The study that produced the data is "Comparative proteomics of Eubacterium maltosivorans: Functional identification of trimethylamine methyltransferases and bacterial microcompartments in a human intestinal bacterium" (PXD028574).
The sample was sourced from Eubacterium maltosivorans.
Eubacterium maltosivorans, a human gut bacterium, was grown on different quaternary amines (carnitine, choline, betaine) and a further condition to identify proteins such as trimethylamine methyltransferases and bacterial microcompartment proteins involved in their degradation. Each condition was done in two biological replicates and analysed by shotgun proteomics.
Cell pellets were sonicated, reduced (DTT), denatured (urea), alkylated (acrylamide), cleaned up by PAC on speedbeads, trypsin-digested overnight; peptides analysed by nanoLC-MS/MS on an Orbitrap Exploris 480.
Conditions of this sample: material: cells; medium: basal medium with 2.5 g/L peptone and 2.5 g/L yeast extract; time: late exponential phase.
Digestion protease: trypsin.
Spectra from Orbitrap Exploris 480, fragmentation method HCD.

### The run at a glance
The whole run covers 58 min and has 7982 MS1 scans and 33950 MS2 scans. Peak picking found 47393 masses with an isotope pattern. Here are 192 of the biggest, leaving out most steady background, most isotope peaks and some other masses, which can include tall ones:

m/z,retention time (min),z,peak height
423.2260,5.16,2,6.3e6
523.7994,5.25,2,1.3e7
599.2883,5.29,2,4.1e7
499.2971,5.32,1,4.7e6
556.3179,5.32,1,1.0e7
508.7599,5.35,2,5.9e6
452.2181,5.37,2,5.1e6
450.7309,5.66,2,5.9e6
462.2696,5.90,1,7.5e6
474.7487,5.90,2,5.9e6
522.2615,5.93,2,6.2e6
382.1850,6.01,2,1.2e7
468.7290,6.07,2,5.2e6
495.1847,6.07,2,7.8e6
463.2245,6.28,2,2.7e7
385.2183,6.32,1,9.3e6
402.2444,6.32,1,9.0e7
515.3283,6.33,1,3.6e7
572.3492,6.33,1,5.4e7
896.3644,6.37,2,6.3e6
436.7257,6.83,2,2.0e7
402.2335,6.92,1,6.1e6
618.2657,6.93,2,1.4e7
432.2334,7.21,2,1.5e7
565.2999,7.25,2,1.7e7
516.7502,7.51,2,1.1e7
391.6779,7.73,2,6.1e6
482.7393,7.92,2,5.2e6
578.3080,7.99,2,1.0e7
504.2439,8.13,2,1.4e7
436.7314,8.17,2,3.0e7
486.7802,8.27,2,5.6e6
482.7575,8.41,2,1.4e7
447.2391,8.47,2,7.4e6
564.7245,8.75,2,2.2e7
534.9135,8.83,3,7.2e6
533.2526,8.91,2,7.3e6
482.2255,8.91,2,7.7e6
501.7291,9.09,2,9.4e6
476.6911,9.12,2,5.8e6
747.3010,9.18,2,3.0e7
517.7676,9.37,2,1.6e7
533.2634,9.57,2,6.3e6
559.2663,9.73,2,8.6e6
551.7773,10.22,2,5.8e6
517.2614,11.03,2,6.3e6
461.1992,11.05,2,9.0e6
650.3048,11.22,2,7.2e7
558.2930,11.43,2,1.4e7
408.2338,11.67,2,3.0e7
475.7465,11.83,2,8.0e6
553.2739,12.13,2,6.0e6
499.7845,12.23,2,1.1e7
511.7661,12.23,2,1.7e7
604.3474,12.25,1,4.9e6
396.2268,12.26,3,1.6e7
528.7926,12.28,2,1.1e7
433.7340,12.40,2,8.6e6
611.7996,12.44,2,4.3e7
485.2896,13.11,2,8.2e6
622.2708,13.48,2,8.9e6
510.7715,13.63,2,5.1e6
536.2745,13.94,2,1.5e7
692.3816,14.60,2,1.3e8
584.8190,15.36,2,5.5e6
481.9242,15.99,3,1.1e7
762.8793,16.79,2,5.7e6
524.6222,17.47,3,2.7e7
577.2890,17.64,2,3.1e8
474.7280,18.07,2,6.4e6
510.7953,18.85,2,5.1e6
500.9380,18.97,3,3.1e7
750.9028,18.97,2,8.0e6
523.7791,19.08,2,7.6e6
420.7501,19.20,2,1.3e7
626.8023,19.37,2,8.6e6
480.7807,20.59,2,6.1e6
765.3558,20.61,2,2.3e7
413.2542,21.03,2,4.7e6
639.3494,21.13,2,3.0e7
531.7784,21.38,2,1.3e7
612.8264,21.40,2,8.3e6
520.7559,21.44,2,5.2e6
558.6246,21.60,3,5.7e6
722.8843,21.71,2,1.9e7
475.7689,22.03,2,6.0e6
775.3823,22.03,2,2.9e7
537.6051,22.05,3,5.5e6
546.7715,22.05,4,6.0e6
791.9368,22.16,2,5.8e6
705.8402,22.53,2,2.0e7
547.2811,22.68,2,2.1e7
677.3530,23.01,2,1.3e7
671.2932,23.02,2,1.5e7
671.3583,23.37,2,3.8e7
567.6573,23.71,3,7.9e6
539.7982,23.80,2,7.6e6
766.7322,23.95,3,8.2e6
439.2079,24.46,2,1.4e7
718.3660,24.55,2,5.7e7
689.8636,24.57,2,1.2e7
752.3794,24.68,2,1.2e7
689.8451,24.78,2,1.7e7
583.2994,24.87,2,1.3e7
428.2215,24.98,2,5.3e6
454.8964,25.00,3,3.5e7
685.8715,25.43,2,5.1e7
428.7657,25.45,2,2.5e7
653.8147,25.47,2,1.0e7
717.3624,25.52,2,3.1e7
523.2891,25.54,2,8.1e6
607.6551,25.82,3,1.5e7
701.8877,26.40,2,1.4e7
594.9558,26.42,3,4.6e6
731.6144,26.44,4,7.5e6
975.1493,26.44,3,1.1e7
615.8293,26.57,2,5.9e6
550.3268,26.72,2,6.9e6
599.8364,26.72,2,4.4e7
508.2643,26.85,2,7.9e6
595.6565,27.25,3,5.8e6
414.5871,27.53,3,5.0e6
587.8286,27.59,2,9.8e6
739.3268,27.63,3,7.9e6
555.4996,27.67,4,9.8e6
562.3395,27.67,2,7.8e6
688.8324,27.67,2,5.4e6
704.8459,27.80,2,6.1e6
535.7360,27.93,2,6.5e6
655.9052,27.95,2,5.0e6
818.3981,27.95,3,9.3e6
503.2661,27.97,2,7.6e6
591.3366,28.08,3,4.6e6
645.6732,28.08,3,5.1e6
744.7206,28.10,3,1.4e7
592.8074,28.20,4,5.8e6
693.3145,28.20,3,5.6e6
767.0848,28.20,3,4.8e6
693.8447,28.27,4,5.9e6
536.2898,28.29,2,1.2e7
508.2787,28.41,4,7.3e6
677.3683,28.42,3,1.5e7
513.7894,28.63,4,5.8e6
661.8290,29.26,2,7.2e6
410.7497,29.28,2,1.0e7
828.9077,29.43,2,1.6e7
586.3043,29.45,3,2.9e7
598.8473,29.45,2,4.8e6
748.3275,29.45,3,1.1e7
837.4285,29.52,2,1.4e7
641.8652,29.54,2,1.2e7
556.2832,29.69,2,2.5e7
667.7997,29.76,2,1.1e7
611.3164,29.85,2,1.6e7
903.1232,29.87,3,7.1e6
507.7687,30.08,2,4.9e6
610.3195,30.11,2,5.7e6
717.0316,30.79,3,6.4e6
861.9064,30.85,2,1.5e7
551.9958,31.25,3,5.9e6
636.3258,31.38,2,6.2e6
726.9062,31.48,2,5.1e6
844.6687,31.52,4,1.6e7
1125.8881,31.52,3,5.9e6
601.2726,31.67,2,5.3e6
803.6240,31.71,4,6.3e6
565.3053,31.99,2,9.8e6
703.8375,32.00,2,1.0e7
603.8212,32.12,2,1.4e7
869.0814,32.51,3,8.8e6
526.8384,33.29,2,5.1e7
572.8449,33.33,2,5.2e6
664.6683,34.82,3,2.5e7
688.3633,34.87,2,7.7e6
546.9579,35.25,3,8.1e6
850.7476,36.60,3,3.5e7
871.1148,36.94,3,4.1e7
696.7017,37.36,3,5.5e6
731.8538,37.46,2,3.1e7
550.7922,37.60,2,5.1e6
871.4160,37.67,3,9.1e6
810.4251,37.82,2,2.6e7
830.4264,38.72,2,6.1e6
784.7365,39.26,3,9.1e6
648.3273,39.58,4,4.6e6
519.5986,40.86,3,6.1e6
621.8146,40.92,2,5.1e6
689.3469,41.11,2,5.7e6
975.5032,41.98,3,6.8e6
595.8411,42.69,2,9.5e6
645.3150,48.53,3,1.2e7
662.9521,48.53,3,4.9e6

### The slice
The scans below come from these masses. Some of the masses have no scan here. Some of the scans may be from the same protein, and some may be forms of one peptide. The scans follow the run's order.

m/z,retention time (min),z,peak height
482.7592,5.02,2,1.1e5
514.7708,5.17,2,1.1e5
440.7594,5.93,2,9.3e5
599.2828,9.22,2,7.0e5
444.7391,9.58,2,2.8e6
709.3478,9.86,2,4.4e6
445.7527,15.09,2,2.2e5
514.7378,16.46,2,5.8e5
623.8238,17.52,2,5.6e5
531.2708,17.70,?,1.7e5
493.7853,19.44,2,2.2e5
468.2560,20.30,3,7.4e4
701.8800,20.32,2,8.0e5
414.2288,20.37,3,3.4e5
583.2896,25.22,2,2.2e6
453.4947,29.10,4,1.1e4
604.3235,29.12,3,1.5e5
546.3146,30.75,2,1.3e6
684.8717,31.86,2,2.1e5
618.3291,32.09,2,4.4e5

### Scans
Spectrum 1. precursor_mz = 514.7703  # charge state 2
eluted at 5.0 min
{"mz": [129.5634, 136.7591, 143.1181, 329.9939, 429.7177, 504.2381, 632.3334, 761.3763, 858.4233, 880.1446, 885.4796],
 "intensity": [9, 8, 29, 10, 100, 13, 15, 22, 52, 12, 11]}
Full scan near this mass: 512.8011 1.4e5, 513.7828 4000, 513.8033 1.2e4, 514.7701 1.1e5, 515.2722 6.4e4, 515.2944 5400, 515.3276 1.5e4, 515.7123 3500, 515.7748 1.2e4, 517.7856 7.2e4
Matched peaks:
- y4, 504.2381
- y5 +K, 632.3334
- y6 +E, 761.3763
- y7 +P, 858.4233
- y7++, 429.7177
- a2, 143.1181
Candidate sequences:
#1 GIPEKAEER | 99%
From: Methionine synthase (CPZ25_018550, A0A4P9CC20)

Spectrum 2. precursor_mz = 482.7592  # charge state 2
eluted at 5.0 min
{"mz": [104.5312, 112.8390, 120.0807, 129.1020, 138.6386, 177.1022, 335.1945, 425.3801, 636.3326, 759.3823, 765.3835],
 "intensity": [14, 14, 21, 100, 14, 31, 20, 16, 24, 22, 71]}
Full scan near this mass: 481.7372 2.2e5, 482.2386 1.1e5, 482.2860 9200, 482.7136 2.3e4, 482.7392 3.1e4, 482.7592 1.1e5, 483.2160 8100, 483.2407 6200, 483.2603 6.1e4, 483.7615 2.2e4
Matched peaks:
- y3 +TSK, 335.1945
- y6 +MGI, 636.3326
- y7 +E, 765.3835
- y1-H2O, 129.1020
Candidate sequences:
#1 AKEMGITSK | 90%
From: Amino acid-binding protein (CPZ25_019040, A0A4P9CEZ6)

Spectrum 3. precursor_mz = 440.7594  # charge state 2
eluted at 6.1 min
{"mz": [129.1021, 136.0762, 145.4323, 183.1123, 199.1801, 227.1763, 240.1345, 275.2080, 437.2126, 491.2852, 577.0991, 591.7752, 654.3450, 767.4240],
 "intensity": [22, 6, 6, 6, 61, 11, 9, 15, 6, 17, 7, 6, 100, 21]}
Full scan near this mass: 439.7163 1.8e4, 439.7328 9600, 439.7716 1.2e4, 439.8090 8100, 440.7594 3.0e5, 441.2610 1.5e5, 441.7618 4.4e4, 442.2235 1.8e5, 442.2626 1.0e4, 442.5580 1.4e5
Matched peaks:
- y2 +KK, 275.2080
- y4 +SE, 491.2852
- y5 +Y, 654.3450
- y6 +I, 767.4240
- b2 +LI, 227.1763
- y1-H2O, 129.1021
- a2, 199.1801
- immonium Y, 136.0762
Candidate sequences:
#1 LIYSEKK | 98%
From: 4Fe-4S dicluster domain-containing protein (CPZ25_017170, A0A4P9CDH4)

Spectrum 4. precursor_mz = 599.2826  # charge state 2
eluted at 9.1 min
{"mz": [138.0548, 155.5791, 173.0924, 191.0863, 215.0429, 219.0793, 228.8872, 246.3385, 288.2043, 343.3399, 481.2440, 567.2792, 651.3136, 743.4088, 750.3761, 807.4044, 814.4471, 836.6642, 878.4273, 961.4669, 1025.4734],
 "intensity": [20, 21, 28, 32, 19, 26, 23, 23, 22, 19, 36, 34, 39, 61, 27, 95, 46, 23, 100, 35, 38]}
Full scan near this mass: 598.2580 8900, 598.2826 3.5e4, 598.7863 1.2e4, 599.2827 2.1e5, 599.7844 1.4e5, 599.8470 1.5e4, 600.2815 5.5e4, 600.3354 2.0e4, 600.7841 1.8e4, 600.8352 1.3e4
Matched peaks:
- y2 +IR, 288.2043
- y5 +M(+15.99)SE, 651.3136
- y6 +V, 750.3761
- y7 +G, 807.4044
- y8 +A, 878.4273
- y9 +M(+15.99), 1025.4734
- b2 +TA, 173.0924
- y7-CH4SO, 743.4088
- y8-CH4SO, 814.4471
- AM(+15.99)-CO internal, 191.0863
- AM(+15.99) internal, 219.0793
Candidate sequences:
#1 TAM(+15.99)AGVM(+15.99)SEIR | 99%
From: Small ribosomal subunit protein bS21 (rpsU, A0A4P9CBJ1)

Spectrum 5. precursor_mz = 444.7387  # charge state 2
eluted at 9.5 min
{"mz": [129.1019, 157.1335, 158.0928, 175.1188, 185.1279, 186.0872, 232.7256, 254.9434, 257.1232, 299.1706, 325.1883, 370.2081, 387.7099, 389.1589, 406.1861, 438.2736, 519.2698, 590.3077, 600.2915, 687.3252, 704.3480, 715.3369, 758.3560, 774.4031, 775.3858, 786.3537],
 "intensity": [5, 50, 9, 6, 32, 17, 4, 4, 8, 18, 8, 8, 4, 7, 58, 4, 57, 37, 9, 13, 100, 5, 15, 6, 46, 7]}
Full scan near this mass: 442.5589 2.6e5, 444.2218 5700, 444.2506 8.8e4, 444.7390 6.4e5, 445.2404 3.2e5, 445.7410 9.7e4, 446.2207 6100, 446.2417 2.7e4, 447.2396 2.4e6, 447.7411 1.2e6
Matched peaks:
- y1 +R, 175.1188
- y3 +GC(+71.04), 406.1861
- y4 +L, 519.2698
- y5 +A, 590.3077
- y6 +N, 704.3480
- y7 +A, 775.3858
- b2 +LA, 185.1279
- b3 +N, 299.1706
- b4 +A, 370.2081
- y1-NH3, 158.0928
- y3-NH3, 389.1589
- y6-NH3, 687.3252
- y7-NH3, 758.3560
- a2, 157.1335
- AN internal, 186.0872
- ANA internal, 257.1232
Candidate sequences:
#1 LANALGC(+71.04)R | 75%
From: Phosphate butyryltransferase (CPZ25_017115, A0A4P9CBH7), if the peptide is right

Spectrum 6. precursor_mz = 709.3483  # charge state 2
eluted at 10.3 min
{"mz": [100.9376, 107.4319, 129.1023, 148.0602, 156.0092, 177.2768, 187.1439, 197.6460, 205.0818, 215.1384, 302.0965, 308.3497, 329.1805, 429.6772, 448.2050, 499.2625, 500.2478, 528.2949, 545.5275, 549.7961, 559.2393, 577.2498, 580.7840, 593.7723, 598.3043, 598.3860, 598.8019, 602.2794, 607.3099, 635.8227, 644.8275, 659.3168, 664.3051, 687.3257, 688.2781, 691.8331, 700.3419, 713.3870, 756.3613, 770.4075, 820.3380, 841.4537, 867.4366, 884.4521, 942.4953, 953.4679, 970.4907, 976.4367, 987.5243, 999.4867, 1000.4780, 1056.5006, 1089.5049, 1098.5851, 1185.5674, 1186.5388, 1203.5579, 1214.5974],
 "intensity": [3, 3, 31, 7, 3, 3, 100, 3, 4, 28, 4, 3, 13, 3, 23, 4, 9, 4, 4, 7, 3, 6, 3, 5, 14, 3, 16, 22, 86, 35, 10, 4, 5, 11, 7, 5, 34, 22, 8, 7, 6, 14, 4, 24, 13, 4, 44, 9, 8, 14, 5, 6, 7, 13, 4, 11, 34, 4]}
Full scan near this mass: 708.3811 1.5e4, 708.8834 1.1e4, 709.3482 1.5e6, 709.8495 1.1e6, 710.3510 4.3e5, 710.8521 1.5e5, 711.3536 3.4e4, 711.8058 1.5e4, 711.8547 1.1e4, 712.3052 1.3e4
Matched peaks:
- y1 +E, 148.0602
- y2 +G, 205.0818
- y4 +KD, 448.2050
- y5 +E, 577.2498
- y7 +DQ, 820.3380
- y8 +R, 976.4367
- y9 +L, 1089.5049
- y10 +N, 1203.5579
- y10++, 602.2794
- b2 +TI, 215.1384
- b3 +N, 329.1805
- b6 +LRD, 713.3870
- b7 +Q, 841.4537
- b8 +E, 970.4907
- b9 +K, 1098.5851
- b9++, 549.7961
- b10++ +D, 607.3099
- b11++ +G, 635.8227
- y3-H2O, 302.0965
- y5-H2O, 559.2393
- y6-NH3, 688.2781
- y10-NH3, 1186.5388
- y10-NH3++, 593.7723
- b8-NH3, 953.4679
- b10-H2O++, 598.3043
- b10-NH3++, 598.8019
- a2, 187.1439
- a8, 942.4953
- prec-H2O++, 700.3419
- NLRD internal, 499.2625
Candidate sequences:
#1 TINLRDQEKDGE | 99%
From: 5,10-methylenetetrahydrofolate reductase (CPZ25_011930, A0A4P9C970)

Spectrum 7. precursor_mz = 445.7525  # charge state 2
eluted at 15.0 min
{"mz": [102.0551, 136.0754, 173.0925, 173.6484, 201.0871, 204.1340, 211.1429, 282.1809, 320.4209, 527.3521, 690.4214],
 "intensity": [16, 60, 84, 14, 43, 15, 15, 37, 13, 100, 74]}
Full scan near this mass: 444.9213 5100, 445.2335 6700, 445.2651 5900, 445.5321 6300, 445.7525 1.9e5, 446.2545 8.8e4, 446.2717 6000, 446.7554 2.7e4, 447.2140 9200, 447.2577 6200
Matched peaks:
- y5, 527.3521
- y6 +Y, 690.4214
- b2 +AE, 201.0871
- a2, 173.0925
- PI internal, 211.1429
- PIA internal, 282.1809
- immonium E, 102.0551
- immonium Y, 136.0754
Candidate sequences:
#1 AEYPIAVK | 90%
From: 4Fe-4S dicluster domain-containing protein (CPZ25_017170, A0A4P9CDH4)

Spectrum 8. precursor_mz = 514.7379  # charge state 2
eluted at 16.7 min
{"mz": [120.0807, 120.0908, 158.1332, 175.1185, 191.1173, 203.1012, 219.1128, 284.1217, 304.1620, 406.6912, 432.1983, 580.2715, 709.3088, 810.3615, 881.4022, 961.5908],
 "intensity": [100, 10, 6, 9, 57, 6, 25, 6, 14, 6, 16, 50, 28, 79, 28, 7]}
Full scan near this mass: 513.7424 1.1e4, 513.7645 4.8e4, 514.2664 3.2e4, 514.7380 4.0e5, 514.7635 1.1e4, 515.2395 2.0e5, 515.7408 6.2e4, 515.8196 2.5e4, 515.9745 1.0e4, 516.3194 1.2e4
Matched peaks:
- y1 +R, 175.1185
- y2 +E, 304.1620
- y4 +FE, 580.2715
- y5 +E, 709.3088
- y6 +T, 810.3615
- y7 +A, 881.4022
- b2 +FA, 219.1128
- y7-H2O++, 432.1983
- a2, 191.1173
- immonium F, 120.0807
Candidate sequences:
#1 FATEFEER | 99%
From: V-type ATP synthase beta chain (atpB, A0A4P9C4Y7)

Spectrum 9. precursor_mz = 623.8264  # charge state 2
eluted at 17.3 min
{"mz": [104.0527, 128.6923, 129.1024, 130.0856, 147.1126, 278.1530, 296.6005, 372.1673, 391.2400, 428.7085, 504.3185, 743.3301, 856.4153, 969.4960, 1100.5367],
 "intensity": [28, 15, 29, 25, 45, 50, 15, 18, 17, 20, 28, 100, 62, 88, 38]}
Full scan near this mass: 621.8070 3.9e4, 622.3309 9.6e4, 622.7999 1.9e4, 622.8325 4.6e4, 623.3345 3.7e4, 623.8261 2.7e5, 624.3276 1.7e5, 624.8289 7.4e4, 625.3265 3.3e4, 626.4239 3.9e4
Matched peaks:
- y1 +K, 147.1126
- y2 +M, 278.1530
- y3 +L, 391.2400
- y4 +I, 504.3185
- b7, 743.3301
- b7++, 372.1673
- b8 +I, 856.4153
- b8++, 428.7085
- b9 +L, 969.4960
- b10 +M, 1100.5367
- y1-H2O, 129.1024
- y1-NH3, 130.0856
- immonium M, 104.0527
Candidate sequences:
#1 VRDGEADILMK | 90%
From: Phosphate butyryltransferase (CPZ25_017115, A0A4P9CBH7)

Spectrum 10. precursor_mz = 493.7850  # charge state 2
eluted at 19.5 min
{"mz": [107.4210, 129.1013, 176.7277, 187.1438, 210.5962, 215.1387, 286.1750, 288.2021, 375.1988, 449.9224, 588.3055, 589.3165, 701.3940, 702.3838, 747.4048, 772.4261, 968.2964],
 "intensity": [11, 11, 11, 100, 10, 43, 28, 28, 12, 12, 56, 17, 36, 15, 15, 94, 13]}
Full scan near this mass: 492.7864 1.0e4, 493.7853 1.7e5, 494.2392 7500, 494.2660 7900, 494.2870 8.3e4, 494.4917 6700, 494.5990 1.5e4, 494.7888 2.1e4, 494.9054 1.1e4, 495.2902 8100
Matched peaks:
- y2 +IR, 288.2021
- y5 +GQD, 588.3055
- y6 +L, 701.3940
- y7 +A, 772.4261
- b2 +TL, 215.1387
- b3 +A, 286.1750
- a2, 187.1438
Candidate sequences:
#1 TLALGQDIR | 99%
From: Methionine synthase (CPZ25_018550, A0A4P9CC20)

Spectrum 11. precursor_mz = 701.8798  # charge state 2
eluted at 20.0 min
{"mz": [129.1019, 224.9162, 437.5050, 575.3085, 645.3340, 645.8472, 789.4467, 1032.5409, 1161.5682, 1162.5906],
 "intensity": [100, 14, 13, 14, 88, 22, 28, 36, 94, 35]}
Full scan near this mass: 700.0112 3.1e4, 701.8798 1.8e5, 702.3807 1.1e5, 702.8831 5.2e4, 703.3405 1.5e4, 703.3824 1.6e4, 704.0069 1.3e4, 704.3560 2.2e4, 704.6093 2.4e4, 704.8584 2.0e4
Matched peaks:
- y5, 575.3085
- y7 +TL, 789.4467
- y9 +NE, 1032.5409
- y10 +E, 1161.5682
- y11++ +K, 645.3340
Candidate sequences:
#1 IKENETLESALR | 90%
From: Small ribosomal subunit protein bS21 (rpsU, A0A4P9CBJ1)

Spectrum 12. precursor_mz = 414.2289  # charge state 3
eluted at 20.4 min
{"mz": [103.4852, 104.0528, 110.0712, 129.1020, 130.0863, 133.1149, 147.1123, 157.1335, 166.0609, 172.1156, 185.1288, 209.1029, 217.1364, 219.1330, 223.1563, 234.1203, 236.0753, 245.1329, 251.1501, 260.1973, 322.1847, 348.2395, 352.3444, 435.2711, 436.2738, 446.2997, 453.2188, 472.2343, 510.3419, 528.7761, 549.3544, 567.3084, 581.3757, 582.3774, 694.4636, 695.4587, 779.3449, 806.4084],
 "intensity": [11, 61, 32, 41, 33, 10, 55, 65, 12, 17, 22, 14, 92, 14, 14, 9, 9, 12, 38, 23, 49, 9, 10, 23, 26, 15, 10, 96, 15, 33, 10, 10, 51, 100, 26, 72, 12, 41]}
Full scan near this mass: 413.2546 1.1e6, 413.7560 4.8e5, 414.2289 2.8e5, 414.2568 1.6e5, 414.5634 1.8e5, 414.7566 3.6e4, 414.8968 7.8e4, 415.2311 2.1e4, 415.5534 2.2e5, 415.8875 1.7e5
Matched peaks: none
Candidate sequences: no confident match

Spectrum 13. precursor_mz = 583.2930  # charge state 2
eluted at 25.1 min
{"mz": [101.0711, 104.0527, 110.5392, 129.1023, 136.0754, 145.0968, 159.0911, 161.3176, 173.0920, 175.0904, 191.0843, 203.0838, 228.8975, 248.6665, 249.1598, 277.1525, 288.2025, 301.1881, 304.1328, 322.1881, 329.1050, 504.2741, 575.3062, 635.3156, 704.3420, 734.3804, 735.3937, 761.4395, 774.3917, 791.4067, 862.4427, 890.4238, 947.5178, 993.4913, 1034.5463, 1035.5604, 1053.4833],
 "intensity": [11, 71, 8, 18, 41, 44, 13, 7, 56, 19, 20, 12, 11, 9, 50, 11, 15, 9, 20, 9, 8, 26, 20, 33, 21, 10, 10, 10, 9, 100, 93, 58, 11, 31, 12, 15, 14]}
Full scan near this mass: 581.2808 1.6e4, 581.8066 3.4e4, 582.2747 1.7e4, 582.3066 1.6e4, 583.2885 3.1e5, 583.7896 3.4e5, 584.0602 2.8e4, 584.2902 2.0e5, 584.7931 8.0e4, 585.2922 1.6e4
Compared with scan 4, this peptide measures about 31.98 Da lighter. The peaks in common include scan 4's b2 and y2. Moved by the same mass: scan 4's y9 to 993.4913.
Matched peaks:
- y2 +IR, 288.2025
- y4 +SE, 504.2741
- y5 +M, 635.3156
- y6 +V, 734.3804
- y7 +G, 791.4067
- y8 +A, 862.4427
- y9 +M, 993.4913
- b2 +TA, 173.0920
- b3 +M, 304.1328
- a2, 145.0968
- AM-CO internal, 175.0904
- AM internal, 203.0838
- immonium M, 104.0527
Candidate sequences:
#1 TAMAGVMSEIR | 90%
From: Small ribosomal subunit protein bS21 (rpsU, A0A4P9CBJ1)

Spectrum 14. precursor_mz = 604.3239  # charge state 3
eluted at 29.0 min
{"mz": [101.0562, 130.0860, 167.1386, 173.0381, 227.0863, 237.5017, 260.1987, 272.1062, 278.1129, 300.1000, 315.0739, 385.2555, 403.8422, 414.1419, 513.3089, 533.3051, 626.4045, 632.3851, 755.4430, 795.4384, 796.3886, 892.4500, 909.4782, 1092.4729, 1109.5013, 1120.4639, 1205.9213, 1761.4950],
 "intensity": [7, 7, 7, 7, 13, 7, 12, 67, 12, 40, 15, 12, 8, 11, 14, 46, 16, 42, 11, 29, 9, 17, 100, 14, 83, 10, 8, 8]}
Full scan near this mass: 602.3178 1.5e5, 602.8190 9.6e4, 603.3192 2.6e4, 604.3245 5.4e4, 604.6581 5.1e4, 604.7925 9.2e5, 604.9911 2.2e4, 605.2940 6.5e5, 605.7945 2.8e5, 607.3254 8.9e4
Matched peaks:
- y3 +PLR, 385.2555
- y4 +Q, 513.3089
- y5 +I, 626.4045
- y6 +E, 755.4430
- b7-H2O, 796.3886
- b8-H2O, 909.4782
Candidate sequences:
#1 EQGKEELLEEIQPLR | 90%
From: 5,10-methylenetetrahydrofolate reductase (CPZ25_011930, A0A4P9C970)

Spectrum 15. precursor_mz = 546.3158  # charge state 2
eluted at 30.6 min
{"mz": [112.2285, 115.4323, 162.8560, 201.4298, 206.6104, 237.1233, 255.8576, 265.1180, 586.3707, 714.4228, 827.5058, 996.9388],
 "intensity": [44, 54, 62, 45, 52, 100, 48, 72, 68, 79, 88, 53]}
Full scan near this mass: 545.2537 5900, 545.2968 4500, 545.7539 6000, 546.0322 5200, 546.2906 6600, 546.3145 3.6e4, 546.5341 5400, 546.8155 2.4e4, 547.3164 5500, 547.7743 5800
Matched peaks:
- y5, 586.3707
- y6 +Q, 714.4228
- y7 +L, 827.5058
- b2 +TY, 265.1180
- a2, 237.1233
Candidate sequences:
#1 TYLQAILNR | 90%
From: Phosphate butyryltransferase (CPZ25_017115, A0A4P9CBH7)

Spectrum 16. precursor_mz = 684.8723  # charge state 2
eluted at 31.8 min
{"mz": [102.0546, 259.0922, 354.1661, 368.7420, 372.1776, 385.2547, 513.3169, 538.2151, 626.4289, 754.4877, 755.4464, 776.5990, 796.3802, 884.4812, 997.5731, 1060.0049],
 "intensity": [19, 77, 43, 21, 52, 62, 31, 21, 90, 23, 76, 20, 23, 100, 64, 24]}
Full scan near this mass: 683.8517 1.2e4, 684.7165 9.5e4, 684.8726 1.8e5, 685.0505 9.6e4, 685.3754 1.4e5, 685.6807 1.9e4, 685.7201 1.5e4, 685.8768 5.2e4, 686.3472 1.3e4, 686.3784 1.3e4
Against scan 14, the neutral mass is about 442.22 Da lighter. The peaks in common include that scan's y3, y4 and y6.
Matched peaks:
- y3 +PLR, 385.2547
- y4 +Q, 513.3169
- y6 +EI, 755.4464
- y7 +E, 884.4812
- y8 +L, 997.5731
- b2 +EE, 259.0922
- b3 +L, 372.1776
- b3-H2O, 354.1661
- a1, 102.0546
Candidate sequences:
#1 EELLEEIQPLR | 99%
From: 5,10-methylenetetrahydrofolate reductase (CPZ25_011930, A0A4P9C970)

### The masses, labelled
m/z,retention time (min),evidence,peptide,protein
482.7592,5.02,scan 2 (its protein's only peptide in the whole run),AKEMGITSK,Amino acid-binding protein (A0A4P9CEZ6) (rests on one peptide)
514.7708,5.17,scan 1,GIPEKAEER,Methionine synthase (A0A4P9CC20)
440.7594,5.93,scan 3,LIYSEKK,4Fe-4S dicluster domain-containing protein (A0A4P9CDH4)
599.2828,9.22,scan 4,TAM(+15.99)AGVM(+15.99)SEIR,rpsU
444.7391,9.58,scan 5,LANALGC(+71.04)R (uncertain),"Phosphate butyryltransferase (A0A4P9CBH7), if the peptide is right"
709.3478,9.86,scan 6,TINLRDQEKDGE,"5,10-methylenetetrahydrofolate reductase (A0A4P9C970)"
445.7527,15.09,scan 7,AEYPIAVK,4Fe-4S dicluster domain-containing protein (A0A4P9CDH4)
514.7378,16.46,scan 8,FATEFEER,atpB
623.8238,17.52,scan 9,VRDGEADILMK,Phosphate butyryltransferase (A0A4P9CBH7)
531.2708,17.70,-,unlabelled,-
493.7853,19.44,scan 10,TLALGQDIR,Methionine synthase (A0A4P9CC20)
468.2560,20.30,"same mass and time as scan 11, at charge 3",IKENETLESALR,rpsU
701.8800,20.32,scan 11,IKENETLESALR,rpsU
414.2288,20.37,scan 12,unlabelled,-
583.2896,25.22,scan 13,TAMAGVMSEIR,rpsU
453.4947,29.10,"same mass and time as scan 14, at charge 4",EQGKEELLEEIQPLR,"5,10-methylenetetrahydrofolate reductase (A0A4P9C970)"
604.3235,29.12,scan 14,EQGKEELLEEIQPLR,"5,10-methylenetetrahydrofolate reductase (A0A4P9C970)"
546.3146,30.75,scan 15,TYLQAILNR,Phosphate butyryltransferase (A0A4P9CBH7)
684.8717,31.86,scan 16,EELLEEIQPLR,"5,10-methylenetetrahydrofolate reductase (A0A4P9C970)"
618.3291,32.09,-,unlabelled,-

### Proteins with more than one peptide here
- Scans 1 and 10: 2 peptides of Methionine synthase (CPZ25_018550, A0A4P9CC20). These scans cover residues 307-315 and 442-450 of its 791 residues.
- Scans 3 and 7: 2 peptides of 4Fe-4S dicluster domain-containing protein (CPZ25_017170, A0A4P9CDH4). These scans cover residues 92-98 and 240-247 of its 599 residues.
- Scans 4, 11 and 13: 2 peptides of Small ribosomal subunit protein bS21 (rpsU, A0A4P9CBJ1). These scans cover residues 6-17 and 23-33 of its 60 residues.
- Scans 6, 14 and 16: 3 peptides of 5,10-methylenetetrahydrofolate reductase (CPZ25_011930, A0A4P9C970). These scans cover residues 186-200 and 210-221 of its 221 residues.
- Scans 9 and 15: 2 peptides of Phosphate butyryltransferase (CPZ25_017115, A0A4P9CBH7). These scans cover residues 89-99 and 106-114 of its 304 residues. Scan 5 may belong here too.